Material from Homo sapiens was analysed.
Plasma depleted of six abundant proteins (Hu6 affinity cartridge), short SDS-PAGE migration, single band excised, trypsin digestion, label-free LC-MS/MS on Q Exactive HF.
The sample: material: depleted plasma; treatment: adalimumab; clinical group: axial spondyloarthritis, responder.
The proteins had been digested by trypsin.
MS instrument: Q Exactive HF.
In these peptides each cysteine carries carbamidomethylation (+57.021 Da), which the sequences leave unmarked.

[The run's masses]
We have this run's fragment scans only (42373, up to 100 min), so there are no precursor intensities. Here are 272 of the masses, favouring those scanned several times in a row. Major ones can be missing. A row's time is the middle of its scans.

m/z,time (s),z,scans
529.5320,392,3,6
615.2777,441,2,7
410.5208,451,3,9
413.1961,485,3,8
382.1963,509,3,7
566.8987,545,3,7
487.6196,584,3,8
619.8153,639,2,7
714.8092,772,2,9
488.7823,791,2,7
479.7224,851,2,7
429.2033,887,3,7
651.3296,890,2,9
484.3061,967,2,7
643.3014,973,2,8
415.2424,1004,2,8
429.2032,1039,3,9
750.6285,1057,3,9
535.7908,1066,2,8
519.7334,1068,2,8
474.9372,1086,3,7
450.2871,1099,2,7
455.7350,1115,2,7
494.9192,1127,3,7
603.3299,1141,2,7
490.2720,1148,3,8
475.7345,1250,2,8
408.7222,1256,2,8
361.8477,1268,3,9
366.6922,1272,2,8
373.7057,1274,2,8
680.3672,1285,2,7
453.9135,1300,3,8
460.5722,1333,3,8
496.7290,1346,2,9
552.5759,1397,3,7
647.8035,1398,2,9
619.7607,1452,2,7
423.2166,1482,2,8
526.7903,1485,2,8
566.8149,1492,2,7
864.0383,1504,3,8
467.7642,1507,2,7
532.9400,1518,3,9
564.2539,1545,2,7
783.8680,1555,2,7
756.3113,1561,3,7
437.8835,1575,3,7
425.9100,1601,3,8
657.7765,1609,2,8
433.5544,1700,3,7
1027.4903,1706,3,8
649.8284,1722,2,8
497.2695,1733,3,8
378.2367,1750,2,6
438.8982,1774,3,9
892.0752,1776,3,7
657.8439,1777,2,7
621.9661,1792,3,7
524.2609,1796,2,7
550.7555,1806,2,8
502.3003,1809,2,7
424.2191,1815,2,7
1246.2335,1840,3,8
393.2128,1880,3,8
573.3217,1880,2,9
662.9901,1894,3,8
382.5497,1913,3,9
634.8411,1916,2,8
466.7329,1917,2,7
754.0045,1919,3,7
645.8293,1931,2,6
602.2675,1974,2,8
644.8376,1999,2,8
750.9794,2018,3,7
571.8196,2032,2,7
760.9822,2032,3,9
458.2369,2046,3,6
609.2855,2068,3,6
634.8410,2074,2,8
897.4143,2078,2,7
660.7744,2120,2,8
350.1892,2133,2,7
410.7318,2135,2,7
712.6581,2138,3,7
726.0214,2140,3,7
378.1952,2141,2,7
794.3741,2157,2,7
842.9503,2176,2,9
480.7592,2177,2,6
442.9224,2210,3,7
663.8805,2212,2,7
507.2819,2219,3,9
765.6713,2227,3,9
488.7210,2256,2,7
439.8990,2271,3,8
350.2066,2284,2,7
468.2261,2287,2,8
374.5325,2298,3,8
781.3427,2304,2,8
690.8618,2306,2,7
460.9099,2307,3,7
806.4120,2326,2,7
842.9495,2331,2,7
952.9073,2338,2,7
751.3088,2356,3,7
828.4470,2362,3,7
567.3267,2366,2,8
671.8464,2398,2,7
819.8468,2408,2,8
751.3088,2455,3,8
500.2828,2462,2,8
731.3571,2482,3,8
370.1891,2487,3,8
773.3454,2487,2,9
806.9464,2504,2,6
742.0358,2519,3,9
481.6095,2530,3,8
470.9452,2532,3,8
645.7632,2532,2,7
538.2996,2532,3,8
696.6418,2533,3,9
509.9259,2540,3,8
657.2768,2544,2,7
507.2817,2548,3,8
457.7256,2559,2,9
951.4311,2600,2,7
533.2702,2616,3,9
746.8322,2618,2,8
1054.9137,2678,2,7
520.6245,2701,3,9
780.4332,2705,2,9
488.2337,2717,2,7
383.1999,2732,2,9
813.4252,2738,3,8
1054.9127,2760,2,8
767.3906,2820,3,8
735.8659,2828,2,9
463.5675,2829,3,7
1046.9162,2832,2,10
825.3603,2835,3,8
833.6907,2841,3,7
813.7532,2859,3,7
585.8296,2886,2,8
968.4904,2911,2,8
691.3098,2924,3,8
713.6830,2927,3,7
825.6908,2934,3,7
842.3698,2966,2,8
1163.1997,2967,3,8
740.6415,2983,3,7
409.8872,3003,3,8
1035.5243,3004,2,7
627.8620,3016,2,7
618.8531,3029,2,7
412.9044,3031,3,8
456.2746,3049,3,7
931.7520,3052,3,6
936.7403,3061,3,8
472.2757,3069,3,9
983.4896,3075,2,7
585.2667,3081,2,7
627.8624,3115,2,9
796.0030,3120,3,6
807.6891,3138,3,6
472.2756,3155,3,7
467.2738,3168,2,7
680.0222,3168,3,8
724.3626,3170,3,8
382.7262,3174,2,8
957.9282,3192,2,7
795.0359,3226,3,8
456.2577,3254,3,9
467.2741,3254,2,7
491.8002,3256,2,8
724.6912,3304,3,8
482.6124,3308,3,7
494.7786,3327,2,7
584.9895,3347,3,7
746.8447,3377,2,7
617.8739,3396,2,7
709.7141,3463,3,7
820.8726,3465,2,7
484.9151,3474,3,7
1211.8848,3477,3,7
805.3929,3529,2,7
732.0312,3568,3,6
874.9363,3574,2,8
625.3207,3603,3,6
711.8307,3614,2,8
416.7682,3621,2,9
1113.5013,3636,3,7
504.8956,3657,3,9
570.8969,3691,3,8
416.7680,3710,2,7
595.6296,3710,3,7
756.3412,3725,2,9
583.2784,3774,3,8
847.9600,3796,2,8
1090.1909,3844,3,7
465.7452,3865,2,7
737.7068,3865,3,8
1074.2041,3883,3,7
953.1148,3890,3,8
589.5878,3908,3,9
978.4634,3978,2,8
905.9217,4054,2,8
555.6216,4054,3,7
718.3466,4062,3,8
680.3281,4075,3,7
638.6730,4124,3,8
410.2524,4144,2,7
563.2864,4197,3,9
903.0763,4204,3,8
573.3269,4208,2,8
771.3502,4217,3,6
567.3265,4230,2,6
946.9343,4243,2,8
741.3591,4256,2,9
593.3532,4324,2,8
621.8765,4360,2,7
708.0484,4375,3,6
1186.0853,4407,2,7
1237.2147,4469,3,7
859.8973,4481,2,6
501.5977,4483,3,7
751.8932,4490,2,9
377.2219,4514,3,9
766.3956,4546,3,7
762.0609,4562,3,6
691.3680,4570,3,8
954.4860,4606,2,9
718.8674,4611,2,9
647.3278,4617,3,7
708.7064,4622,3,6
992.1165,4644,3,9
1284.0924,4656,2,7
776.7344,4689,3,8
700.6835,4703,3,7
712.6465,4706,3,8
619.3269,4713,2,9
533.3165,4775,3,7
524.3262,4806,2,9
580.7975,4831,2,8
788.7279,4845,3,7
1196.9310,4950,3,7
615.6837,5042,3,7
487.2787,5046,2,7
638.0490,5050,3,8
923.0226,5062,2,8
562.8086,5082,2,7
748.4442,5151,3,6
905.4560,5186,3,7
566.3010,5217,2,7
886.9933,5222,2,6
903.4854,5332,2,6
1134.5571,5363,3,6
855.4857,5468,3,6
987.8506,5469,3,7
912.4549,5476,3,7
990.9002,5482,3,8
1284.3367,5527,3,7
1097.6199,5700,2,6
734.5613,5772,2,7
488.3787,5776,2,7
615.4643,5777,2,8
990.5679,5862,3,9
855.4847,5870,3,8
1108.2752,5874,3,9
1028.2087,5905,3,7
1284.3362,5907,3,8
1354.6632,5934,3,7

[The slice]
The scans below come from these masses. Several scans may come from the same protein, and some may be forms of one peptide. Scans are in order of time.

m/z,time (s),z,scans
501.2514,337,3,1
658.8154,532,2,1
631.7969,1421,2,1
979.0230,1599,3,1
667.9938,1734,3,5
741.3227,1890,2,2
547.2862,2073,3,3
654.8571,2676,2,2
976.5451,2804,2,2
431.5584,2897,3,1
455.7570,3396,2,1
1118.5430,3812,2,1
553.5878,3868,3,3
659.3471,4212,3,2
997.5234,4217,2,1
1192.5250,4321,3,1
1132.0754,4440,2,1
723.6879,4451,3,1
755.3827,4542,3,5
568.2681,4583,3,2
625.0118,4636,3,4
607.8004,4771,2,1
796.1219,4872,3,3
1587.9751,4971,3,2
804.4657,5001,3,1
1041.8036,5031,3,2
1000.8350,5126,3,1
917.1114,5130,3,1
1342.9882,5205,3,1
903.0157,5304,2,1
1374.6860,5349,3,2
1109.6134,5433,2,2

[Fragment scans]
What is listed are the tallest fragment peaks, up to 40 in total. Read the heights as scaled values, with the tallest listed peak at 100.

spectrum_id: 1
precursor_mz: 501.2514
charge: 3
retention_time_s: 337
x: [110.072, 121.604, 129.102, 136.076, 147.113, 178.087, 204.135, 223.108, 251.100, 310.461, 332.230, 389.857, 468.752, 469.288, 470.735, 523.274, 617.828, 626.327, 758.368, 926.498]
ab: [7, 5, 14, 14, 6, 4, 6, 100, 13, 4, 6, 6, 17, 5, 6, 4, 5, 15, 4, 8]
Peak identities: 147.113 [y1 +K]; 204.135 [y2 +G]; 332.230 [y3 +K]; 469.288 [y4 +H]; 926.498 [y8]; 626.327 [y11^2 +TSH]; 251.100 [b2 +SY]; 129.102 [y1-H2O]; 523.274 [y9-H2O^2]; 223.108 [a2]; 110.072 [H immonium]; 136.076 [Y immonium]
Peptide candidates:
1. SYTSHTNEIHKGK, 99%
Protein: Complement component C7 (C7, P10643)

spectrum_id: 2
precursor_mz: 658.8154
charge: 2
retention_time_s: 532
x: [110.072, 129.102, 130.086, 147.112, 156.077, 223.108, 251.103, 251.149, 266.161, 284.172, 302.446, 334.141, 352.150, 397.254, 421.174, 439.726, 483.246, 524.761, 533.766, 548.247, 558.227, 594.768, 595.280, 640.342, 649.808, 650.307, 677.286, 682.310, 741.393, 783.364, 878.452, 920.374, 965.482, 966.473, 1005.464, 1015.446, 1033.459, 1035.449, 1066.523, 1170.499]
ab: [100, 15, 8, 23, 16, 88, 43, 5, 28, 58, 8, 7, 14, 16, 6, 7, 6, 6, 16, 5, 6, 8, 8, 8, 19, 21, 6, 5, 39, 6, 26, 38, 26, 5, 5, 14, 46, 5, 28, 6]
Compared with scan 1, the neutral mass is about 185.12 Da lighter. Shared peaks include that scan's b2 and y1. Shifted by that mass, divided by the ion's charge: scan 1's y4 to 284.172 (y2 here), y8 to 741.393 (y6 here), y11^2 to 533.766 (y9^2 here).
Peak identities: 147.112 [y1 +K]; 284.172 [y2 +H]; 397.254 [y3 +I]; 640.342 [y5 +NE]; 741.393 [y6 +T]; 878.452 [y7 +H]; 439.726 [y7^2]; 965.482 [y8 +S]; 483.246 [y8^2]; 1066.523 [y9 +T]; 533.766 [y9^2]; 251.103 [b2 +SY]; 352.150 [b3 +T]; 677.286 [b6 +SHT]; 920.374 [b8 +NE]; 1033.459 [b9 +I]; 1170.499 [b10 +H]; 129.102 [y1-H2O]; 130.086 [y1-NH3]; 266.161 [y2-H2O]; 524.761 [y9-H2O^2]; 334.141 [b3-H2O]; 421.174 [b4-H2O]; 558.227 [b5-H2O]; 1015.446 [b9-H2O]; 223.108 [a2]; 1005.464 [a9]; 649.808 [parent-H2O^2]; 650.307 [parent-NH3^2]; 251.149 [internal IH]; 110.072 [H immonium]
Peptide candidates:
1. SYTSHTNEIHK, 99%
Protein: Complement component C7 (C7, P10643)

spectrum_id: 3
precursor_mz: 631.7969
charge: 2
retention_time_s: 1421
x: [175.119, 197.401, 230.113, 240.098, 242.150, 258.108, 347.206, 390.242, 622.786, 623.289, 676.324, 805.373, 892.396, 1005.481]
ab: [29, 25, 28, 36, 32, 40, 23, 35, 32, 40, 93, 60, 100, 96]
Peak identities: 175.119 [y1 +R]; 347.206 [y3 +AT]; 676.324 [y6 +AEQ(+0.98)]; 805.373 [y7 +E]; 892.396 [y8 +S]; 1005.481 [y9 +L]; 258.108 [b2 +QE]; 240.098 [b2-H2O]; 230.113 [a2]; 622.786 [parent-H2O^2]; 623.289 [parent-NH3^2]
Peptide candidates:
1. QELSEAEQ(+0.98)ATR, 95%
Protein: Complement C3 (C3, P01024)

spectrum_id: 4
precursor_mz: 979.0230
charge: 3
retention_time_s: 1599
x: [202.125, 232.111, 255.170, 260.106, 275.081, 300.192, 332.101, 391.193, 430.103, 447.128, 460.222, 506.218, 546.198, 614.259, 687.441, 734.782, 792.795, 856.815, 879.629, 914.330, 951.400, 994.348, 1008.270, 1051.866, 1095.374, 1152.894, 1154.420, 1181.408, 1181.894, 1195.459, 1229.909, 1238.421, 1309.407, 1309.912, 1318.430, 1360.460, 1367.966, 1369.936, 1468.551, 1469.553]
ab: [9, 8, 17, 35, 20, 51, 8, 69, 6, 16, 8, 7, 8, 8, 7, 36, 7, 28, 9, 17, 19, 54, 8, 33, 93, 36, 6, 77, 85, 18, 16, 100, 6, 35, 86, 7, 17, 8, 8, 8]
Peak identities: 391.193 [y3 +SER]; 506.218 [y4 +D]; 951.400 [y7 +RCE]; 1195.459 [y9 +ED]; 1468.551 [y12 +SAD]; 734.782 [y12^2]; 856.815 [y14^2 +ED]; 914.330 [y15^2 +D]; 994.348 [y16^2 +C]; 1051.866 [y17^2 +D]; 1095.374 [y18^2 +S]; 1152.894 [y19^2 +D]; 1181.408 [y20^2 +G]; 1238.421 [y21^2 +N]; 1318.430 [y22^2 +C]; 1367.966 [y23^2 +V]; 300.192 [b3 +SLV]; 460.222 [b4 +C]; 1229.909 [y21-NH3^2]; 1309.407 [y22-H2O^2]; 1309.912 [y22-NH3^2]; 614.259 [b6-NH3]; 232.111 [internal VC-CO]; 260.106 [internal VC]; 275.081 [internal CN]; 332.101 [internal CNG]; 447.128 [internal CNGD]; 1469.553 [y12 isotope]
Peptide candidates:
1. SLVCNGDSDCDEDSADEDRCEDSER, 99%
Protein: Complement component C7 (C7, P10643)

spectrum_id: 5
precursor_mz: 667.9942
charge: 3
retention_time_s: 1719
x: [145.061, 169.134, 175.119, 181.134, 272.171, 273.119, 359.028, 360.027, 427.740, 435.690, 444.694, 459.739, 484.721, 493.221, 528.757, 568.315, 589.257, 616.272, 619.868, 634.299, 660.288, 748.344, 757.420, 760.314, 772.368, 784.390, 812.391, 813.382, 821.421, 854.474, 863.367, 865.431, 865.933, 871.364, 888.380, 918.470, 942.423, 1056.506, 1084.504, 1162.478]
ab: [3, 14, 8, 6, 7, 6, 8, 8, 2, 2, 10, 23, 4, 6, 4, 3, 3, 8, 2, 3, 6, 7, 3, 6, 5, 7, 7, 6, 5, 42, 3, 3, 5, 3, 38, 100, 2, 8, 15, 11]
Peak identities: 821.421 [y7]; 918.470 [y8 +P]; 459.739 [y8^2]; 865.431 [y15^2]; 145.061 [b2 +SG]; 273.119 [b3 +Q]; 760.314 [b7]; 888.380 [b8 +Q]; 444.694 [b8^2]; 493.221 [b9^2 +P]; 1084.504 [b10 +V]; 757.420 [y7-CH4SO]; 854.474 [y8-CH4SO]; 427.740 [y8-CH4SO^2]; 435.690 [b8-H2O^2]; 1056.506 [a10]; 865.933 [y15^2 isotope]
Peptide candidates:
1. SGQSEDRQPVPGQQM(+15.99)TLK, 90%
Protein: Complement C3 (C3, P01024)

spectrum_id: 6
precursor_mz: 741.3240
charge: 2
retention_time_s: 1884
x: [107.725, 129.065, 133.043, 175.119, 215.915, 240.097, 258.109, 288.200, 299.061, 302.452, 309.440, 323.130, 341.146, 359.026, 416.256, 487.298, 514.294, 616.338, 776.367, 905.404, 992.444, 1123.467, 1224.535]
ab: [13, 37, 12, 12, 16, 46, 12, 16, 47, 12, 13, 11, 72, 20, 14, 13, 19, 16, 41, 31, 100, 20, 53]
Peak identities: 175.119 [y1 +R]; 288.200 [y2 +L]; 416.256 [y4 +GA]; 487.298 [y5 +A]; 616.338 [y6 +E]; 776.367 [y7 +C]; 905.404 [y8 +E]; 992.444 [y9 +S]; 1123.467 [y10 +M]; 1224.535 [y11 +T]; 258.109 [b2 +EQ]; 240.097 [b2-H2O]; 341.146 [b3-H2O]; 129.065 [internal AG]; 133.043 [C(cam) immonium]
Peptide candidates:
1. EQTMSECEAGALR, 99%
Protein: Complement component C7 (C7, P10643)

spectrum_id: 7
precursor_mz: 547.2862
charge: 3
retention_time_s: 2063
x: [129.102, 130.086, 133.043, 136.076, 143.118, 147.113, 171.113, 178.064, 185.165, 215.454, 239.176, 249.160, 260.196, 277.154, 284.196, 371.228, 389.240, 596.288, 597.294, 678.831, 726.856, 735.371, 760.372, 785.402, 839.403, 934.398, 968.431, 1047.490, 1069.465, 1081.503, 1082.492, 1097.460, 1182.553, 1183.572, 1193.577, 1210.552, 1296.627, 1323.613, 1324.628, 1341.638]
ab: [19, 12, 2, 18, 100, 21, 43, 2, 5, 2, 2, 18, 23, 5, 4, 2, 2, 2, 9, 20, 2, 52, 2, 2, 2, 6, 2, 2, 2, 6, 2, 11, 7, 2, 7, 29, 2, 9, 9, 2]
Peak identities: 147.113 [y1 +K]; 260.196 [y2 +L]; 389.240 [y3 +E]; 760.372 [y6 +QNQ(+0.98)]; 1193.577 [y9 +NYR]; 597.294 [y9^2]; 678.831 [y10^2 +Y]; 735.371 [y11^2 +L]; 171.113 [b2 +AV]; 284.196 [b3 +L]; 129.102 [y1-H2O]; 130.086 [y1-NH3]; 371.228 [y3-H2O]; 726.856 [y11-NH3^2]; 143.118 [a2]; 249.160 [internal LY-CO]; 277.154 [internal LY]; 136.076 [Y immonium]
Peptide candidates:
1. AVLYNYRQNQ(+0.98)ELK, 40%
2. AVLYNYRQ(+0.98)NQELK, 35%
3. AVLYNYRQN(+0.98)QELK, 20%
Positional isomers that this scan does not fully resolve.
Protein: Complement C3 (C3, P01024)

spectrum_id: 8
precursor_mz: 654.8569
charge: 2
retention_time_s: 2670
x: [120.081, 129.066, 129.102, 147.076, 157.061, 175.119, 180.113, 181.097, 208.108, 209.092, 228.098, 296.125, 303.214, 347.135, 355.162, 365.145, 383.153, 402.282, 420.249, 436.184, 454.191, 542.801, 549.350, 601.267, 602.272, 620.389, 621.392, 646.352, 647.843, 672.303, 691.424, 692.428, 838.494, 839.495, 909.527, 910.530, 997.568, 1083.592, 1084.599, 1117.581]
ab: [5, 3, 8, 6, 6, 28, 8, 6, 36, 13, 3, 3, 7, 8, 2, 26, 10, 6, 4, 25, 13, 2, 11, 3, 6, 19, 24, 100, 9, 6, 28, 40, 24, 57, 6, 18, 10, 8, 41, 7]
Peak identities: 175.119 [y1 +R]; 303.214 [y2 +K]; 402.282 [y3 +V]; 549.350 [y4 +F]; 620.389 [y5 +A]; 691.424 [y6 +A]; 838.494 [y7 +F]; 909.527 [y8 +A]; 1083.592 [y10 +SS]; 208.108 [b2-H2O]; 209.092 [b2-NH3]; 296.125 [b3-NH3]; 383.153 [b4-NH3]; 454.191 [b5-NH3]; 601.267 [b6-NH3]; 672.303 [b7-NH3]; 120.081 [F immonium]
Peptide candidates:
1. QPSSAFAAFVKR, 99%
Protein: Complement C3 (C3, P01024)

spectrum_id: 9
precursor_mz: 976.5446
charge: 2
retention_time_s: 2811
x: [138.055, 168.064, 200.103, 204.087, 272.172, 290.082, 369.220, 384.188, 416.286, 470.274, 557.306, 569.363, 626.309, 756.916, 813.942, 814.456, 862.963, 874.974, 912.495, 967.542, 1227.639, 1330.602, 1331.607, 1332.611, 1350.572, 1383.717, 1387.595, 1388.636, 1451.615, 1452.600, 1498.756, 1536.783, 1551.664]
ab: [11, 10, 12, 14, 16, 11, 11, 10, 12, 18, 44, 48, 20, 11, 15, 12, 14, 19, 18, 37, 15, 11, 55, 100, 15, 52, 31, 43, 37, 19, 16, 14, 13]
Peak identities: 416.286 [y4]; 1227.639 [y11]; 1383.717 [y13 +GV]; 1498.756 [y14 +D]; 862.963 [y16^2 +LL]; 912.495 [y17^2 +V]; 569.363 [b5]; 1536.783 [b14]; 874.974 [b16^2 +LV]; 967.542 [parent-H2O^2]
Peptide candidates:
1. KVLLDGVQ(+0.98)NPRAEDLVGK, 35%
Protein: Complement C3 (C3, P01024), if the peptide is right

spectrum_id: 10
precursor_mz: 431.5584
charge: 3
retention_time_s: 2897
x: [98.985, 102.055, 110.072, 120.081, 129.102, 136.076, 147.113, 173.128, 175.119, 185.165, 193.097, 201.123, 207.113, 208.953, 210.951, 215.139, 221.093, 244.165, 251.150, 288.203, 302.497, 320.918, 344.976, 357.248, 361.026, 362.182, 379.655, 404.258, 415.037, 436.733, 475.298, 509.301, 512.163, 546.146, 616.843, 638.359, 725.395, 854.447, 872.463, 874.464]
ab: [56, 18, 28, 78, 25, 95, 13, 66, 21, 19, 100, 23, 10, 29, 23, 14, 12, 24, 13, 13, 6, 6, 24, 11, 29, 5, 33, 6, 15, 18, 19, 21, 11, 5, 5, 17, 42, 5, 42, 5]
Peak identities: 175.119 [y1 +R]; 404.258 [y3 +TK]; 475.298 [y4 +A]; 638.359 [y5 +Y]; 725.395 [y6 +S]; 872.463 [y7 +F]; 436.733 [y7^2]; 221.093 [b2 +GY]; 854.447 [y7-H2O]; 193.097 [a2]; 173.128 [internal SI-CO]; 201.123 [internal SI]; 120.081 [F immonium]; 136.076 [Y immonium]
Peptide candidates:
1. GYSIFSYATKR, 99%
Protein: C-reactive protein (CRP, P02741)

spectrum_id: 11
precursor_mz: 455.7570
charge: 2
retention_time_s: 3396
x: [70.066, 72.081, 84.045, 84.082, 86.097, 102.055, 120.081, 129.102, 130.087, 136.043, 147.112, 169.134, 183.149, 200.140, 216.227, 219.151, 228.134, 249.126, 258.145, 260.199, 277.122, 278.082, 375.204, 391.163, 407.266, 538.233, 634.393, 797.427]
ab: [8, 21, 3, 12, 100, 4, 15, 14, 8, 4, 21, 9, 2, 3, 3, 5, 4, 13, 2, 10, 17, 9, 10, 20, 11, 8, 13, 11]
Peak identities: 147.112 [y1 +K]; 260.199 [y2 +L]; 407.266 [y3 +F]; 634.393 [y5 +NI]; 797.427 [y6 +M(+31.99)]; 277.122 [b2 +LM(+31.99)]; 391.163 [b3 +N]; 129.102 [y1-H2O]; 130.087 [y1-NH3]; 249.126 [a2]; 200.140 [internal NI-CO]; 228.134 [internal NI]; 278.082 [internal M(+31.99)N]; 375.204 [internal NIF]; 538.233 [internal M(+31.99)NIF]; 84.082 [K-NH3 immonium]; 86.097 [L/I immonium]; 120.081 [F immonium]
Peptide candidates:
1. LM(+31.99)NIFLK, 90%
Protein: Complement C3 (C3, P01024)

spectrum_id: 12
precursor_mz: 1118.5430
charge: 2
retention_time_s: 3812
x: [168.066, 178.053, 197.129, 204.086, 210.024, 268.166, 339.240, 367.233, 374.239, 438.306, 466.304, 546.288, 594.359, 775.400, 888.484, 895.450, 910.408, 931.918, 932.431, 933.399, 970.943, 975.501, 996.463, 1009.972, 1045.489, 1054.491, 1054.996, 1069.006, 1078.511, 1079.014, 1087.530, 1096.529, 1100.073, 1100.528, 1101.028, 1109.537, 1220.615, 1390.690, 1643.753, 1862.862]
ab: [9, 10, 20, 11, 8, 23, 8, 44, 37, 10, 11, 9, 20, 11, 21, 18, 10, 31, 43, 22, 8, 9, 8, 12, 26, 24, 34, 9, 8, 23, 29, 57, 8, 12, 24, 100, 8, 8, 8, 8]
Peak identities: 374.239 [y4]; 546.288 [y6 +GD]; 775.400 [y8 +TQ]; 888.484 [y9 +L]; 975.501 [y10 +S]; 970.943 [y19^2]; 1069.006 [y21^2 +PV]; 197.129 [b2 +VP]; 367.233 [b4 +VA]; 466.304 [b5 +V]; 594.359 [b6 +Q]; 933.399 [b9 +GE(+37.95)D]; 1862.862 [b18]; 339.240 [a4]; 438.306 [a5]; 1109.537 [parent-H2O^2]; 268.166 [internal PVA]
Peptide candidates:
1. VPVAVQGEDTVQSLTQGDGVAK with a calcium ion in place of two protons (+37.947 Da) (unlocalised), 90%
Protein: Complement C3 (C3, P01024)

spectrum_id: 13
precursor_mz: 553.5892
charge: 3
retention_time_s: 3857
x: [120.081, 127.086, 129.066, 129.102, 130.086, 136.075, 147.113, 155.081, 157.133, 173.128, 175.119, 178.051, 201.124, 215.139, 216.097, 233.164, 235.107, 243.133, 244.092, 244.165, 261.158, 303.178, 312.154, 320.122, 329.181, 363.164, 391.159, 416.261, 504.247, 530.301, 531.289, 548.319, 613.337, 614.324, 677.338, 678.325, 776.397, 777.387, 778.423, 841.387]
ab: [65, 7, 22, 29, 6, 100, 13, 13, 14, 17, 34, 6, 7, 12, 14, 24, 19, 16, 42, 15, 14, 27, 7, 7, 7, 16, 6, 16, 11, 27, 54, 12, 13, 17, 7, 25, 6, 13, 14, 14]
Peak identities: 175.119 [y1 +R]; 303.178 [y2 +Q]; 416.261 [y3 +L]; 531.289 [y4 +N(+0.98)]; 678.325 [y5 +M(+15.99)]; 841.387 [y6 +Y]; 129.066 [b2 +AG]; 244.092 [b3 +D]; 391.159 [b4 +F]; 504.247 [b5 +L]; 614.324 [y5-CH4SO]; 777.387 [y6-CH4SO]; 216.097 [a3]; 363.164 [a4]; 215.139 [internal LE-CO]; 233.164 [internal FL-CO]; 243.133 [internal LE]; 261.158 [internal FL]; 320.122 [internal GDF]; 120.081 [F immonium]; 136.075 [Y immonium]
Peptide candidates:
1. AGDFLEANYM(+15.99)N(+0.98)LQR, 95%
Protein: Complement C3 (C3, P01024)

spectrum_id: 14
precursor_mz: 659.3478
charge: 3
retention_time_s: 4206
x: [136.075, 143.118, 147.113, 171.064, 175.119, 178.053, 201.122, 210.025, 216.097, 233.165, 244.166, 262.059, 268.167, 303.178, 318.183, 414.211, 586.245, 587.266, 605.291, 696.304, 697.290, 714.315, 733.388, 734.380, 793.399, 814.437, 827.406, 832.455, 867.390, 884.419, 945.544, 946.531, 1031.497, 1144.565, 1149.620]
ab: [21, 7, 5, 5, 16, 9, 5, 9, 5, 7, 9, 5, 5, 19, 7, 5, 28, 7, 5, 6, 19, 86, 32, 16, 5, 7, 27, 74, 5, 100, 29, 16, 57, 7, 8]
Peak identities: 175.119 [y1 +R]; 303.178 [y2 +Q]; 414.211 [y3 +E(-18.01)]; 714.315 [y6 +QDG]; 827.406 [y7 +I]; 884.419 [y8 +G]; 1031.497 [y9 +F]; 1144.565 [y10 +I]; 733.388 [b7]; 832.455 [b8 +V]; 945.544 [b9 +I]; 1149.620 [b11 +FG]; 696.304 [y6-H2O]; 697.290 [y6-NH3]; 867.390 [y8-NH3]; 814.437 [b8-H2O]; 318.183 [internal AFV]
Peptide candidates:
1. KVEGTAFVIFGIQDGE(-18.01)QR, 55%
2. KVEGTAFVIFGIQD(-18.01)GEQR, 35%
Positional isomers that this scan does not fully resolve.
Protein: Complement C3 (C3, P01024)

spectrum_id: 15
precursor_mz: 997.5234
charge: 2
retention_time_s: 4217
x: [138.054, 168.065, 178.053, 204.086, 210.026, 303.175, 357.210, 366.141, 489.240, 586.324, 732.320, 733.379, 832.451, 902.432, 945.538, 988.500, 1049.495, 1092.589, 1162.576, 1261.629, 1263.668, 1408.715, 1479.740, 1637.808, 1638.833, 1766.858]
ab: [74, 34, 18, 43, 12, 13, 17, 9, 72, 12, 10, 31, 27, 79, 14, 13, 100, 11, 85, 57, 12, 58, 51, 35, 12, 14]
Peak identities: 303.175 [y2 +QR]; 489.240 [y4 +GE]; 732.320 [y6 +QD]; 902.432 [y8 +GI]; 1049.495 [y9 +F]; 1162.576 [y10 +I]; 1261.629 [y11 +V]; 1408.715 [y12 +F]; 1479.740 [y13 +A]; 1637.808 [y15 +GT]; 1766.858 [y16 +E]; 357.210 [b3 +KVE]; 586.324 [b6 +GTA]; 733.379 [b7 +F]; 832.451 [b8 +V]; 945.538 [b9 +I]; 1092.589 [b10 +F]; 988.500 [parent-H2O^2]
Peptide candidates:
1. KVEGTAFVIFGIQDGEQR, 99%
Protein: Complement C3 (C3, P01024)

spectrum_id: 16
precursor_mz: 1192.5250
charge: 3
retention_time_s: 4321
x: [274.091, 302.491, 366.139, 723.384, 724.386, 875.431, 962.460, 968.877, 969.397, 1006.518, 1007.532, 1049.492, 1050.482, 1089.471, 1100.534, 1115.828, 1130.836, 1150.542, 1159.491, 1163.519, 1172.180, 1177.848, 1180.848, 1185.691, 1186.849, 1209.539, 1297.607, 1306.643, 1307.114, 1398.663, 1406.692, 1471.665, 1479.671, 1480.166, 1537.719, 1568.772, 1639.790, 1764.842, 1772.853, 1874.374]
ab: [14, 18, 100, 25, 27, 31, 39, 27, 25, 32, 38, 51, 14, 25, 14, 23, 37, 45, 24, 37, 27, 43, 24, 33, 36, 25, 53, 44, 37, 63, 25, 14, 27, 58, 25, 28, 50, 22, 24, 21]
Peak identities: 875.431 [y8]; 962.460 [y9 +S]; 1049.492 [y10 +S]; 1150.542 [y11 +T]; 1297.607 [y12 +F]; 1398.663 [y13 +T]; 1568.772 [y15 +GL]; 1639.790 [y16 +A]; 1479.671 [y29^2]; 1159.491 [b12]; 968.877 [b19^2]; 1089.471 [b22^2 +AGL]; 1186.849 [parent-NH3^3]; 1480.166 [y29^2 isotope]
Peptide candidates:
1. ADIGCTPGSGKDYAGVFSDAGLTFTSSSGQQTAQR with a calcium ion in place of two protons (+37.947 Da); the site is not settled, 40%
Protein: Complement C3 (C3, P01024), if the peptide is right

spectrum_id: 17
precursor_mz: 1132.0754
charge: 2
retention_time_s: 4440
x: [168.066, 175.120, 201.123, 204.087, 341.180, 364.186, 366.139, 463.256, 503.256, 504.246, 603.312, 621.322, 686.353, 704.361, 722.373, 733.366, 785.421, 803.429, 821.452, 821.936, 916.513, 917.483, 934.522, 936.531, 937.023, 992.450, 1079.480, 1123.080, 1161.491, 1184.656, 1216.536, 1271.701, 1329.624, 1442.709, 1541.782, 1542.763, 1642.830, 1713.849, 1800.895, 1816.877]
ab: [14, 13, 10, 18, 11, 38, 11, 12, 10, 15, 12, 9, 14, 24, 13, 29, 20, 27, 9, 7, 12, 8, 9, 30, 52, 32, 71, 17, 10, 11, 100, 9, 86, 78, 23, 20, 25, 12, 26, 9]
Peak identities: 175.120 [y1 +R]; 503.256 [y4 +QAE]; 733.366 [y6 +MV]; 992.450 [y9 +GSD]; 1079.480 [y10 +S]; 1216.536 [y11 +H]; 1329.624 [y12 +L]; 1442.709 [y13 +I]; 1541.782 [y14 +V]; 1642.830 [y15 +T]; 1713.849 [y16 +A]; 1800.895 [y17 +S]; 201.123 [b2 +SL]; 364.186 [b3 +Y]; 463.256 [b4 +V]; 621.322 [b6 +SA]; 722.373 [b7 +T]; 821.452 [b8 +V]; 934.522 [b9 +I]; 1184.656 [b11 +LH]; 1271.701 [b12 +S]; 603.312 [b6-H2O]; 704.361 [b7-H2O]; 803.429 [b8-H2O]; 916.513 [b9-H2O]; 1123.080 [parent-H2O^2]
Peptide candidates:
1. SLYVSATVILHSGSDMVQAER, 99%
Protein: Complement C3 (C3, P01024)

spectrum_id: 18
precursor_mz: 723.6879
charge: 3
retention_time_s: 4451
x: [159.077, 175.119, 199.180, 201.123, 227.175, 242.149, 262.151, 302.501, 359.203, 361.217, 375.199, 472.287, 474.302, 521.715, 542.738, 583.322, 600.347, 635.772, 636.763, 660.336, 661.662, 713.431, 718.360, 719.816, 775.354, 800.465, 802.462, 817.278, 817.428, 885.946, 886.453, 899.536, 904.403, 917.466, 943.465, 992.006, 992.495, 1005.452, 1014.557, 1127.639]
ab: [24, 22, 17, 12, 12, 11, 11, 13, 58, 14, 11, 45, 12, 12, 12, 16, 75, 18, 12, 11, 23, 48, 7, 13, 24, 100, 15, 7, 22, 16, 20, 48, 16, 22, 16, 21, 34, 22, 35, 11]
Peak identities: 175.119 [y1 +R]; 262.151 [y2 +S]; 359.203 [y3 +P]; 472.287 [y4 +L]; 600.347 [y5 +Q]; 713.431 [y6 +L]; 800.465 [y7 +S]; 899.536 [y8 +V]; 1014.557 [y9 +D]; 1127.639 [y10 +L]; 817.428 [y14^2]; 943.465 [y16^2 +DH]; 992.006 [y17^2 +P]; 521.715 [b9^2]; 635.772 [b11^2 +LD]; 583.322 [y5-NH3]; 719.816 [b13-H2O^2]; 159.077 [a2]; 201.123 [internal SL]; 242.149 [internal LQ]
Peptide candidates:
1. DAPDHQELNLDVSLQLPSR plus a sodium ion in place of a proton (+21.982 Da), site not determined, 90%
Protein: Complement C3 (C3, P01024)

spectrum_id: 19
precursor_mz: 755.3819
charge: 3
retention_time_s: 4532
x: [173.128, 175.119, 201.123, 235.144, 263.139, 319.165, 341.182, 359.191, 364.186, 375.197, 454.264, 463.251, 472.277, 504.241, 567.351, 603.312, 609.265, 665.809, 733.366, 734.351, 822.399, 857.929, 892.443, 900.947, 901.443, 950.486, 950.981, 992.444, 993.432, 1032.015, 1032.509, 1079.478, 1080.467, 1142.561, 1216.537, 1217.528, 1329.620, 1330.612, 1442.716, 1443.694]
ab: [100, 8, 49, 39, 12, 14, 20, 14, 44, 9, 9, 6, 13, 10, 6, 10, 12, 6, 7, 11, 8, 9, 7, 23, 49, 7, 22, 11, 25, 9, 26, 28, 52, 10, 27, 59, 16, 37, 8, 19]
Against scan 17, the neutral mass is about 0.99 Da heavier. Shared peaks include scan 17's b2, b3, b4 and y1. Shifted by that mass: scan 17's y4 to 504.241, y6 to 734.351, y9 to 993.432, y10 to 1080.467, y11 to 1217.528.
Peak identities: 175.119 [y1 +R]; 375.197 [y3 +AE]; 504.241 [y4 +Q(+0.98)]; 603.312 [y5 +V]; 734.351 [y6 +M]; 993.432 [y9 +GSD]; 1080.467 [y10 +S]; 1217.528 [y11 +H]; 609.265 [y11^2]; 1330.612 [y12 +L]; 665.809 [y12^2]; 1443.694 [y13 +I]; 822.399 [y15^2 +TV]; 857.929 [y16^2 +A]; 901.443 [y17^2 +S]; 950.981 [y18^2 +V]; 1032.509 [y19^2 +Y]; 201.123 [b2 +SL]; 364.186 [b3 +Y]; 463.251 [b4 +V]; 892.443 [y17-H2O^2]; 173.128 [a2]; 235.144 [internal YV-CO]; 263.139 [internal YV]; 359.191 [internal VSAT]
Peptide candidates:
1. SLYVSATVILHSGSDMVQ(+0.98)AER, 98%
Protein: Complement C3 (C3, P01024)

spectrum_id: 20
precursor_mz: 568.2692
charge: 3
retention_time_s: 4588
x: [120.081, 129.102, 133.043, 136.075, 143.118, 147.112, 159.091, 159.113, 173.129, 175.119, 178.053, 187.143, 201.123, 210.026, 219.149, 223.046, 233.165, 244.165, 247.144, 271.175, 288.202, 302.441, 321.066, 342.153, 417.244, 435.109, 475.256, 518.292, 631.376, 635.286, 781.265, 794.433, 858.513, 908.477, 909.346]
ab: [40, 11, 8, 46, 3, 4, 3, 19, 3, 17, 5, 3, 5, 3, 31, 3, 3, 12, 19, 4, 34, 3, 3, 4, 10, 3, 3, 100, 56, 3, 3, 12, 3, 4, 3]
Peak identities: 175.119 [y1 +R]; 288.202 [y2 +L]; 417.244 [y3 +E]; 518.292 [y4 +T]; 631.376 [y5 +I]; 794.433 [y6 +Y]; 908.477 [y7 +N]; 247.144 [b2 +VF]; 475.256 [b4 +LD]; 635.286 [b5 +C]; 909.346 [b7 +CN]; 271.175 [y2-NH3]; 219.149 [a2]; 321.066 [internal CC]; 435.109 [internal CCN]; 120.081 [F immonium]; 133.043 [C(cam) immonium]; 136.075 [Y immonium]
Peptide candidates:
1. VFLDCCNYITELR, 99%
Protein: Complement C3 (C3, P01024)

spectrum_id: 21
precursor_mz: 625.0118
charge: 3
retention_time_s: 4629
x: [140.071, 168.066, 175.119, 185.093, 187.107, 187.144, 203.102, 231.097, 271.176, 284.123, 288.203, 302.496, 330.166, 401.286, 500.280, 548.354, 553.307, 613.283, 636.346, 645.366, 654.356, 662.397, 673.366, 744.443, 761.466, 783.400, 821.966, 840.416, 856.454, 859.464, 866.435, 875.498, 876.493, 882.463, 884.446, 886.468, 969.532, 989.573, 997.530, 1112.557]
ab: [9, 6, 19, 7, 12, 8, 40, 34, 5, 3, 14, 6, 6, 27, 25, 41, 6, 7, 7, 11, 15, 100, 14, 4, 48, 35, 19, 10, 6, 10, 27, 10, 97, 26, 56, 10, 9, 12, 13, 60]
Peak identities: 175.119 [y1 +R]; 288.203 [y2 +L]; 401.286 [y3 +L]; 548.354 [y4 +F]; 662.397 [y5 +N]; 761.466 [y6 +V]; 876.493 [y7 +N(+0.98)]; 989.573 [y8 +L]; 821.966 [y14^2]; 231.097 [b2 +TE]; 500.280 [b4 +LR]; 654.356 [b6 +PG]; 783.400 [b7 +E]; 884.446 [b8 +T]; 997.530 [b9 +L]; 1112.557 [b10 +N(+0.98)]; 271.176 [y2-NH3]; 645.366 [y5-NH3]; 744.443 [y6-NH3]; 859.464 [y7-NH3]; 636.346 [b6-H2O]; 866.435 [b8-H2O]; 203.102 [a2]; 856.454 [a8]; 969.532 [a9]; 284.123 [internal PGE]; 330.166 [internal TLN(+0.98)]; 613.283 [internal PGETLN(+0.98)]
Peptide candidates:
1. TELRPGETLN(+0.98)VNFLLR, 99%
Protein: Complement C3 (C3, P01024)

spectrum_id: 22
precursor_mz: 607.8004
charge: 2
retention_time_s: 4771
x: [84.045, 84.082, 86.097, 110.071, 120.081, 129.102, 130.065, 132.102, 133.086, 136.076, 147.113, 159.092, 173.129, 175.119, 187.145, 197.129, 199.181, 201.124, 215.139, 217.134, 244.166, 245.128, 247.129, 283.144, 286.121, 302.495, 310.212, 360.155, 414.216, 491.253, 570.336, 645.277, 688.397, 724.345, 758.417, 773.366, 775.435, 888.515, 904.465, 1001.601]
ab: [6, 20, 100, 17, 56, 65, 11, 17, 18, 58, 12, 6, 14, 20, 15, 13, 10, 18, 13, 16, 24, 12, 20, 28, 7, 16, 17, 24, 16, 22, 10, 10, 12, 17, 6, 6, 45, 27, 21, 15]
Peak identities: 132.102 [y1 +L]; 247.129 [y2 +D]; 491.253 [y4 +PF]; 904.465 [y8]; 724.345 [b6]; 283.144 [a2]; 286.121 [internal PGM]; 360.155 [internal PFD]; 414.216 [internal KPGM]; 84.082 [K-NH3 immonium]; 86.097 [L/I immonium]; 120.081 [F immonium]; 136.076 [Y immonium]
Peptide candidates:
1. YFKPGMPFDL, 65%
Protein: Complement C3 (C3, P01024), if the peptide is right

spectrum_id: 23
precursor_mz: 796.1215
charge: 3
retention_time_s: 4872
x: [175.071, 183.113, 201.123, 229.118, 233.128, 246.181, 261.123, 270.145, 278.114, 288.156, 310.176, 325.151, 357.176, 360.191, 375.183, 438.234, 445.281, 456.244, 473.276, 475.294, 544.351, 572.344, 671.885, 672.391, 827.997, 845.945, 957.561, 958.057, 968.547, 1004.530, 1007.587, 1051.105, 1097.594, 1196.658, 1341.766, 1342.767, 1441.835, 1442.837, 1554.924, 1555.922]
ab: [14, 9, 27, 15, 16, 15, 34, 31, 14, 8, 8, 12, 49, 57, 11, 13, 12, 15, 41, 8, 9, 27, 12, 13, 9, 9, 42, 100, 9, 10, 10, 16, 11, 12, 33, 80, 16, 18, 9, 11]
Peak identities: 246.181 [y2 +VK]; 1341.766 [y12]; 175.071 [b2 +SS]; 288.156 [b3 +L]; 375.183 [b4 +S]; 827.997 [b16^2]; 270.145 [b3-H2O]; 357.176 [b4-H2O]; 456.244 [b5-H2O]; 360.191 [internal VPY]; 473.276 [internal PYVI]; 475.294 [internal YVIV]; 572.344 [internal PYVIV]
Peptide candidates:
1. SSLSVPYVIVPLKTGLQ(+0.98)EVEVK, 80%
Protein: Complement C3 (C3, P01024), if the peptide is right

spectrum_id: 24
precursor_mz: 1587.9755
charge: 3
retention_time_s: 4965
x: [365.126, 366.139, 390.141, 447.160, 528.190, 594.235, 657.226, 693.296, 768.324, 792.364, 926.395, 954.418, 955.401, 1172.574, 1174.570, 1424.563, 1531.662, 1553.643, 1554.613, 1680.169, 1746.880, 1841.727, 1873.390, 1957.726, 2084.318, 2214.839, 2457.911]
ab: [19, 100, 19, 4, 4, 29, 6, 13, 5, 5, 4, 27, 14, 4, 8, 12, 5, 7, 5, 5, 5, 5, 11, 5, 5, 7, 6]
Peak identities: 390.141 [y3 +CPN]; 447.160 [y4 +G]; 594.235 [y5 +F]; 693.296 [y6 +V]; 792.364 [y7 +V]; 1531.662 [y14]; 768.324 [b6]; 954.418 [b7 +W]; 1424.563 [b11]; 1553.643 [b12 +E]; 1841.727 [b14 +CQ]; 2214.839 [b17 +DEE]; 2457.911 [b19 +N(+0.98)Q]; 2084.318 [b34^2]; 365.126 [internal FGC]
Peptide candidates:
1. DTWVEHWPEEDECQDEEN(+0.98)QKQCQDLGAFTESM(+15.99)VVFGCPN picked at isotope +1, 65%
2. DTWVEHWPEEDECQDEENQKQ(+0.98)CQDLGAFTESM(+15.99)VVFGCPN picked at isotope +1, 10%
Protein: Complement C3 (C3, P01024), if the peptide is right

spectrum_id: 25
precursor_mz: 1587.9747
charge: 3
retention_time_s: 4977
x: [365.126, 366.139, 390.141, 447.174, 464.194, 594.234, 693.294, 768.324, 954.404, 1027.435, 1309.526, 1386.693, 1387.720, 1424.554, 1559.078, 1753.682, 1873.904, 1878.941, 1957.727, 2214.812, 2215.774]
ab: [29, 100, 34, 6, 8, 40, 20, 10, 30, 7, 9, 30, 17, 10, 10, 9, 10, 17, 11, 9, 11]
Peak identities: 390.141 [y3 +CPN]; 447.174 [y4 +G]; 594.234 [y5 +F]; 693.294 [y6 +V]; 768.324 [b6]; 954.404 [b7 +W]; 1309.526 [b10 +PEE]; 1424.554 [b11 +D]; 2214.812 [b17]; 1559.078 [b24^2]; 365.126 [internal FGC]; 464.194 [internal VFGC]
Peptide candidates:
1. DTWVEHWPEEDECQDEEN(+0.98)QKQCQDLGAFTESM(+15.99)VVFGCPN picked at isotope +1, 60%
2. DTWVEHWPEEDECQ(+0.98)DEENQKQCQDLGAFTESM(+15.99)VVFGCPN picked at isotope +1, 20%
Protein: Complement C3 (C3, P01024), if the peptide is right

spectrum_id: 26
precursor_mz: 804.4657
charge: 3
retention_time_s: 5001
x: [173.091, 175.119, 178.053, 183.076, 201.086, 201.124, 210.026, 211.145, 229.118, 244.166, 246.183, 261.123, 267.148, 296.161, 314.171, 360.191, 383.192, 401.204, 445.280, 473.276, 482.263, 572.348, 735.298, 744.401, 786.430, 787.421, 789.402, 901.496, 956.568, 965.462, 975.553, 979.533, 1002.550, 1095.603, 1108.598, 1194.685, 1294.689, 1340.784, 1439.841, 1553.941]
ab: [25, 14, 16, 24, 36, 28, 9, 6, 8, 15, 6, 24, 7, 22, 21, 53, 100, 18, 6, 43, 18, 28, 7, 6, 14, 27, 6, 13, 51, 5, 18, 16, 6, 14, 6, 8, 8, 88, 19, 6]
Peak identities: 246.183 [y2 +VK]; 901.496 [y8]; 1002.550 [y9 +T]; 1340.784 [y12 +PLK]; 1439.841 [y13 +V]; 956.568 [y17^2]; 201.086 [b2 +(+26.02)-SS]; 314.171 [b3 +L]; 401.204 [b4 +S]; 183.076 [b2-H2O]; 296.161 [b3-H2O]; 383.192 [b4-H2O]; 482.263 [b5-H2O]; 173.091 [a2]; 201.124 [internal SL]; 211.145 [internal PL]; 229.118 [internal EV]; 261.123 [internal PY]; 360.191 [internal VPY]; 473.276 [internal PYVI]; 572.348 [internal PYVIV]
Peptide candidates:
1. (+26.02)-SSLSVPYVIVPLKTGLQEVEVK, 40%
Protein: Complement C3 (C3, P01024), if the peptide is right

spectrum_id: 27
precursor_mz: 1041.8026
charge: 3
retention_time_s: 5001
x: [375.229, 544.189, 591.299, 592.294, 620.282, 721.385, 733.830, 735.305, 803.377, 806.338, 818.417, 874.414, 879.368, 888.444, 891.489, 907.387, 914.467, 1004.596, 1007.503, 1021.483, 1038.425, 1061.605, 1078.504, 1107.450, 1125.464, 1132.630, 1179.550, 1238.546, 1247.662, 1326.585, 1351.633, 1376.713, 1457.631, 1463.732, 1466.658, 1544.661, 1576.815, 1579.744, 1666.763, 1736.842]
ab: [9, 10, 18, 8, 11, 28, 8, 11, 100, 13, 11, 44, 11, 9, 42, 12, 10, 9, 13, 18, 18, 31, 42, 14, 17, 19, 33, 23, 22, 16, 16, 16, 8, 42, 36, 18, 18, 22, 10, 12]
Peak identities: 591.299 [y5]; 803.377 [y7 +PD]; 874.414 [y8 +A]; 1021.483 [y9 +F]; 1078.504 [y10 +G]; 1179.550 [y11 +T]; 1326.585 [y12 +M(+15.99)]; 1457.631 [y13 +M]; 1544.661 [y14 +S]; 620.282 [b5]; 735.305 [b6 +D]; 806.338 [b7 +A]; 907.387 [b8 +T]; 1038.425 [b9 +M]; 1125.464 [b10 +S]; 1238.546 [b11 +I]; 1351.633 [b12 +L]; 1466.658 [b13 +D]; 733.830 [b13^2]; 1579.744 [b14 +I]; 1666.763 [b15 +S]; 1107.450 [b10-H2O]; 544.189 [internal PDTDD]
Peptide candidates:
1. YRGDQDATMSILDISMM(+15.99)TGFAPDTDDLK, 98%
Protein: Complement C3 (C3, P01024)
Probably co-isolated: AGAFCLSEDAGLGISSTASLR (2+, m/z 1042.01): 721.385 [y7]; 891.489 [y9]; 1132.630 [y12]; 1247.662 [y13]; 1463.732 [y15]; 1576.815 [y16]; 1736.842 [y17]

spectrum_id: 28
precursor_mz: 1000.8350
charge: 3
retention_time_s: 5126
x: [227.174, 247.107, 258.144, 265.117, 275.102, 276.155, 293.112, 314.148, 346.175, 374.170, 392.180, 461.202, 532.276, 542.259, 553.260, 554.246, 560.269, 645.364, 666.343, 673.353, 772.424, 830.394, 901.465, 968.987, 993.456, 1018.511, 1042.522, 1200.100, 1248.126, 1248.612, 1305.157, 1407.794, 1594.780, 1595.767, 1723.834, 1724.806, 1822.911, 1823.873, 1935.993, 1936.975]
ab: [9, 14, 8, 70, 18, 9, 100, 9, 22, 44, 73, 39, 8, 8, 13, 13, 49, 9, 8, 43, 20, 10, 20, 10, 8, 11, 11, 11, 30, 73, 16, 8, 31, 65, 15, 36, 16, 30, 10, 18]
Peak identities: 276.155 [y2 +EK]; 554.246 [y4 +YN(+0.98)]; 830.394 [y6 +YI]; 993.456 [y7 +Y]; 1595.767 [y12]; 1724.806 [y13 +E]; 1823.873 [y14 +V]; 1936.975 [y15 +I]; 968.987 [y15^2]; 1018.511 [y16^2 +V]; 1200.100 [y19^2 +SFE]; 1248.612 [y20^2 +P]; 1305.157 [y21^2 +L]; 293.112 [b2 +EY]; 392.180 [b3 +V]; 258.144 [y2-H2O]; 275.102 [b2-H2O]; 374.170 [b3-H2O]; 265.117 [a2]; 461.202 [internal PSFE]; 560.269 [internal PSFEV]; 673.353 [internal PSFEVI]
Peptide candidates:
1. EYVLPSFEVIVEPTEKFYYIYN(+0.98)EK, 90%
Protein: Complement C3 (C3, P01024)

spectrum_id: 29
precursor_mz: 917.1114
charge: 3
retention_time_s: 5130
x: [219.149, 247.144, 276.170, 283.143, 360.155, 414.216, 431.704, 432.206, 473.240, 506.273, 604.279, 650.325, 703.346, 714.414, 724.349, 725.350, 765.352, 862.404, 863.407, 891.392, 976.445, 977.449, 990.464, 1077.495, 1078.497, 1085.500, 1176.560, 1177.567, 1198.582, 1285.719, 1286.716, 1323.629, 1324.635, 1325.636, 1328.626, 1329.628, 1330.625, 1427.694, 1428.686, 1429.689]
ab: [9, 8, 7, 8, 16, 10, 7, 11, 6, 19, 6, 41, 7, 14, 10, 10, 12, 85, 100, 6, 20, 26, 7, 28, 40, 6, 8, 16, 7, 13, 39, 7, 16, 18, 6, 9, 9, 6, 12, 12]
Peak identities: 506.273 [y4]; 650.325 [y6 +GS]; 765.352 [y7 +D]; 862.404 [y8 +P]; 431.704 [y8^2]; 976.445 [y9 +N]; 1077.495 [y10 +T]; 1176.560 [y11 +V]; 1323.629 [y12 +F]; 724.349 [b6]; 703.346 [y13-NH3^2]; 283.143 [a2]; 360.155 [internal PFD]; 414.216 [internal KPGM]; 473.240 [internal PFDL]; 604.279 [internal PFDLM]
Peptide candidates:
1. YFKPGMPFDLMVFVTNPDGSPAYR, 90%
Protein: Complement C3 (C3, P01024)

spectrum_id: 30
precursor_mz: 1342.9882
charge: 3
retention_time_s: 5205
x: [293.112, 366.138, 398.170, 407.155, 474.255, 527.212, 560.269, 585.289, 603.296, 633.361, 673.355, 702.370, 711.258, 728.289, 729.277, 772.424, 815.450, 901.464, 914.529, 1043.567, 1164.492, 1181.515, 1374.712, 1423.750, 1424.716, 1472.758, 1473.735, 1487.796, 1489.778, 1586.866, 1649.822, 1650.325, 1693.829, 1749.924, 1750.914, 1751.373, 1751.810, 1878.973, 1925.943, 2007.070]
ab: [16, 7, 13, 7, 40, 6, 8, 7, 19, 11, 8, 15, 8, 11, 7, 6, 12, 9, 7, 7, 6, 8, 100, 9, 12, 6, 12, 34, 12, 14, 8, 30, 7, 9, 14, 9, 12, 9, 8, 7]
Peak identities: 474.255 [y4]; 603.296 [y5 +E]; 702.370 [y6 +V]; 815.450 [y7 +I]; 914.529 [y8 +V]; 1043.567 [y9 +E]; 1374.712 [y12 +PSF]; 1487.796 [y13 +L]; 1586.866 [y14 +V]; 1749.924 [y15 +Y]; 1878.973 [y16 +E]; 2007.070 [y17 +K]; 1650.325 [y28^2]; 1693.829 [y29^2 +S]; 398.170 [b3 +AYY]; 527.212 [b4 +E]; 728.289 [b6 +NS]; 1181.515 [b10]; 585.289 [y5-H2O]; 711.258 [b6-NH3]; 1164.492 [b10-NH3]; 293.112 [internal YE]; 407.155 [internal YEN]; 560.269 [internal PSFEV]; 673.355 [internal PSFEVI]; 1750.914 [y15 isotope]
Peptide candidates:
1. AYYENSPQ(+0.98)QVFSTEFEVKEYVLPSFEVIVEPTEK, 50%
2. AYYENSPQQ(+0.98)VFSTEFEVKEYVLPSFEVIVEPTEK, 35%
Positional isomers that this scan does not fully resolve.
Protein: Complement C3 (C3, P01024)

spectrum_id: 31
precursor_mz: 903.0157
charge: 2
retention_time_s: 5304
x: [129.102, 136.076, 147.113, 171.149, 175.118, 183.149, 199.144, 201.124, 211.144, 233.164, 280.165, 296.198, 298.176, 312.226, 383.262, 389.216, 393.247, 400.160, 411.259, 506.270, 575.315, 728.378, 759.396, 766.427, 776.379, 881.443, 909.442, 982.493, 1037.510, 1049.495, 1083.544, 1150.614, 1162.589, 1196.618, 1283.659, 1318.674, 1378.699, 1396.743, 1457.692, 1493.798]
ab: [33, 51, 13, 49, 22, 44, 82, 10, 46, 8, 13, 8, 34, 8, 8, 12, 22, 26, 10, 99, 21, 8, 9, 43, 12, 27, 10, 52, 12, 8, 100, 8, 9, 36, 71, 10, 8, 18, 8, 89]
Peak identities: 175.118 [y1 +R]; 506.270 [y4 +PSF]; 766.427 [y6 +FI]; 881.443 [y7 +D]; 982.493 [y8 +T]; 1083.544 [y9 +T]; 1196.618 [y10 +I]; 1283.659 [y11 +S]; 1396.743 [y12 +L]; 1493.798 [y13 +P]; 199.144 [b2 +VV]; 312.226 [b3 +L]; 171.149 [a2]; 183.149 [internal LP-CO]; 201.124 [internal LS]; 211.144 [internal LP]; 280.165 [internal PLS-H2O]; 298.176 [internal PLS]; 411.259 [internal LPLS]
Peptide candidates:
1. VVLPLSITTDFIPSFR, 99%
Protein: Complement C3 (C3, P01024)

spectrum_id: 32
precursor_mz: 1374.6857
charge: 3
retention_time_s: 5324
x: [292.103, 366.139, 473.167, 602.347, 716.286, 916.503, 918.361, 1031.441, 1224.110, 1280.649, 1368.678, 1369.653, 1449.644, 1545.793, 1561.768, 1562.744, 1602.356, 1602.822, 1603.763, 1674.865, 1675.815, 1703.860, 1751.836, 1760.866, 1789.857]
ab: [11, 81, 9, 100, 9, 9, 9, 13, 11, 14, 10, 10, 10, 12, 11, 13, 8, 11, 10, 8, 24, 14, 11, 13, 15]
Peak identities: 602.347 [y6]; 916.503 [y9 +NSL]; 1561.768 [y14]; 1674.865 [y15 +I]; 1789.857 [y16 +D]; 1545.793 [y28^2]; 1602.356 [y29^2 +L]; 1760.866 [y32^2 +DMA]; 473.167 [b4]; 716.286 [b6 +KD]; 918.361 [b8 +MA]; 1031.441 [b9 +L]; 1449.644 [b13]; 1562.744 [b14 +L]; 1675.815 [b15 +I]; 1224.110 [b22^2]; 1280.649 [b23^2 +I]; 1751.836 [b31-NH3^2]; 1368.678 [parent-NH3^3]
Peptide candidates:
1. N(+0.98)NNEKDMALTAFVLISLQEAKDICEEQVNSLPGSITK picked at isotope +1, 85%
Protein: Complement C3 (C3, P01024)

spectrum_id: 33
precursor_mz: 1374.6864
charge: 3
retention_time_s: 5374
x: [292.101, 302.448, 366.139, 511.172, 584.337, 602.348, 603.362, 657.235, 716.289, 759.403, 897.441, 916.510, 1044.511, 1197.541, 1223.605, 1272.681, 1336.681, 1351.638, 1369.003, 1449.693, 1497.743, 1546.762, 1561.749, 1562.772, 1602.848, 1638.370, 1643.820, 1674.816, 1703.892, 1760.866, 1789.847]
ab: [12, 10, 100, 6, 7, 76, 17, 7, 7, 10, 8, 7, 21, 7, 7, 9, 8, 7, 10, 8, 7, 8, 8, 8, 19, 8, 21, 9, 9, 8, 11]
Peak identities: 602.348 [y6]; 916.510 [y9 +NSL]; 1272.681 [y12 +EQV]; 1561.749 [y14 +CE]; 1674.816 [y15 +I]; 1789.847 [y16 +D]; 1223.605 [y22^2]; 1336.681 [y24^2 +LI]; 1760.866 [y32^2]; 716.289 [b6]; 1449.693 [b13]; 1562.772 [b14 +L]; 584.337 [y6-H2O]; 1351.638 [b24-H2O^2]
Peptide candidates:
1. N(+0.98)NNEKDMALTAFVLISLQEAKDICEEQVNSLPGSITK picked at isotope +1, 25%
2. N(+0.98)NNEKDMALTAFVLISLQ(+0.98)EAKDICEEQVNSLPGSITK, 20%
3. NN(+0.98)NEKDMALTAFVLISLQ(+0.98)EAKDICEEQVNSLPGSITK, 15%
4. NNN(+0.98)EKDMALTAFVLISLQ(+0.98)EAKDICEEQVNSLPGSITK, 15%
Protein: Complement C3 (C3, P01024), if the peptide is right

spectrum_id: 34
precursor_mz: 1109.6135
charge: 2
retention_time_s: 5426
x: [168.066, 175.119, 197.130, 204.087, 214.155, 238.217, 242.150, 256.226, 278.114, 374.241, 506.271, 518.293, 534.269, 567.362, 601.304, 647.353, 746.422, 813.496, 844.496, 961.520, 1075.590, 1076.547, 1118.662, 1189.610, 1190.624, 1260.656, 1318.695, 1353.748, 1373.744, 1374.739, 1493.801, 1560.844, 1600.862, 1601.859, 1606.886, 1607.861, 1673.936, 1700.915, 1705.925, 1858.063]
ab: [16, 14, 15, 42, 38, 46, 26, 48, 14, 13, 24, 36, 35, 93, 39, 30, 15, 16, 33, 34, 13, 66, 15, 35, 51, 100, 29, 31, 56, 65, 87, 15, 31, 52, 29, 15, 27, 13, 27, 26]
Peak identities: 374.241 [y4]; 534.269 [y5 +C]; 647.353 [y6 +L]; 746.422 [y7 +V]; 961.520 [y9 +SQ]; 1076.547 [y10 +D]; 1189.610 [y11 +I]; 1260.656 [y12 +A]; 1373.744 [y13 +I]; 1601.859 [y15 +N(+0.98)L]; 1700.915 [y16 +V]; 518.293 [b5]; 1374.739 [y13 isotope]
Peptide candidates:
1. VFSLAVN(+0.98)LIAIDSQVLCGAVK, 80%
2. VFSLAVNLIAIDSQVLCGAVK picked at isotope +1, 10%
A deamidated peptide is hard to tell from a heavier isotope of the unmodified one.
Protein: Complement C3 (C3, P01024)

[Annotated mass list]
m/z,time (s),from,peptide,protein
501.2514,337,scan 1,SYTSHTNEIHKGK,C7
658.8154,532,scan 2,SYTSHTNEIHK,C7
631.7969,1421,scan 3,QELSEAEQ(+0.98)ATR,C3
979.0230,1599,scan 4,SLVCNGDSDCDEDSADEDRCEDSER,C7
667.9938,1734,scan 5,SGQSEDRQPVPGQQM(+15.99)TLK,C3
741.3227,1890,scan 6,EQTMSECEAGALR,C7
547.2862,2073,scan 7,AVLYNYRQNQ(+0.98)ELK (site uncertain),C3
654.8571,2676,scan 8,QPSSAFAAFVKR,C3
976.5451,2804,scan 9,KVLLDGVQ(+0.98)NPRAEDLVGK (only a guess),"C3, if the peptide is right"
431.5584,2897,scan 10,GYSIFSYATKR,CRP
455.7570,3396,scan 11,LM(+31.99)NIFLK,C3
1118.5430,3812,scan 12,"VPVAVQGEDTVQSLTQGDGVAK and a calcium ion in place of two protons (+37.947 Da), position not fixed by the fragments",C3
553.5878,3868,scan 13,AGDFLEANYM(+15.99)N(+0.98)LQR,C3
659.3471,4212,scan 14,KVEGTAFVIFGIQDGE(-18.01)QR (site uncertain),C3
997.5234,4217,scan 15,KVEGTAFVIFGIQDGEQR,C3
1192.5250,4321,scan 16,ADIGCTPGSGKDYAGVFSDAGLTFTSSSGQQTAQR with a calcium ion in place of two protons (+37.947 Da); the site is not settled (only a guess),"C3, if the peptide is right"
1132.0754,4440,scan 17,SLYVSATVILHSGSDMVQAER,C3
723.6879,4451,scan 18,DAPDHQELNLDVSLQLPSR with a sodium ion in place of a proton (+21.982 Da); the site is not settled,C3
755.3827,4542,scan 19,SLYVSATVILHSGSDMVQ(+0.98)AER,C3
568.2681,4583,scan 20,VFLDCCNYITELR,C3
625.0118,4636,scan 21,TELRPGETLN(+0.98)VNFLLR,C3
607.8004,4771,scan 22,YFKPGMPFDL (uncertain),"C3, if the peptide is right"
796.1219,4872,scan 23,SSLSVPYVIVPLKTGLQ(+0.98)EVEVK (uncertain),"C3, if the peptide is right"
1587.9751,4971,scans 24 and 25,DTWVEHWPEEDECQDEEN(+0.98)QKQCQDLGAFTESM(+15.99)VVFGCPN picked at isotope +1 (uncertain),"C3, if the peptide is right"
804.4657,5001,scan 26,(+26.02)-SSLSVPYVIVPLKTGLQEVEVK (only a guess),"C3, if the peptide is right"
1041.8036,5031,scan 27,YRGDQDATMSILDISMM(+15.99)TGFAPDTDDLK,C3
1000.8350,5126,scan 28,EYVLPSFEVIVEPTEKFYYIYN(+0.98)EK,C3
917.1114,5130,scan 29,YFKPGMPFDLMVFVTNPDGSPAYR,C3
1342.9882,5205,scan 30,AYYENSPQ(+0.98)QVFSTEFEVKEYVLPSFEVIVEPTEK (site uncertain),C3
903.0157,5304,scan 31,VVLPLSITTDFIPSFR,C3
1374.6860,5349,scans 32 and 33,N(+0.98)NNEKDMALTAFVLISLQEAKDICEEQVNSLPGSITK picked at isotope +1,C3
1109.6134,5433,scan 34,VFSLAVN(+0.98)LIAIDSQVLCGAVK (uncertain),C3

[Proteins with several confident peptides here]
- Scans 1, 2, 4 and 6: 4 peptides of Complement component C7 (C7, P10643). These scans cover residues 100-124, 234-246 and 812-824 of its 843 residues.
- Scans 3, 5, 7, 8, 11, 12, 13, 14, 15, 17, 18, 19, 20, 21, 27, 28, 29, 30, 31, 32 and 34: 19 peptides of Complement C3 (C3, P01024). These scans cover residues 208-249, 264-281, 323-343, 363-408, 429-439, 463-478, 515-530, 567-584, 723-735, 790-796, 849-861, 1061-1072, 1085-1105, 1135-1185, 1285-1303 and 1392-1419 of its 1663 residues. Scans 9, 16, 22, 23, 24, 25, 26 and 33 may belong here too.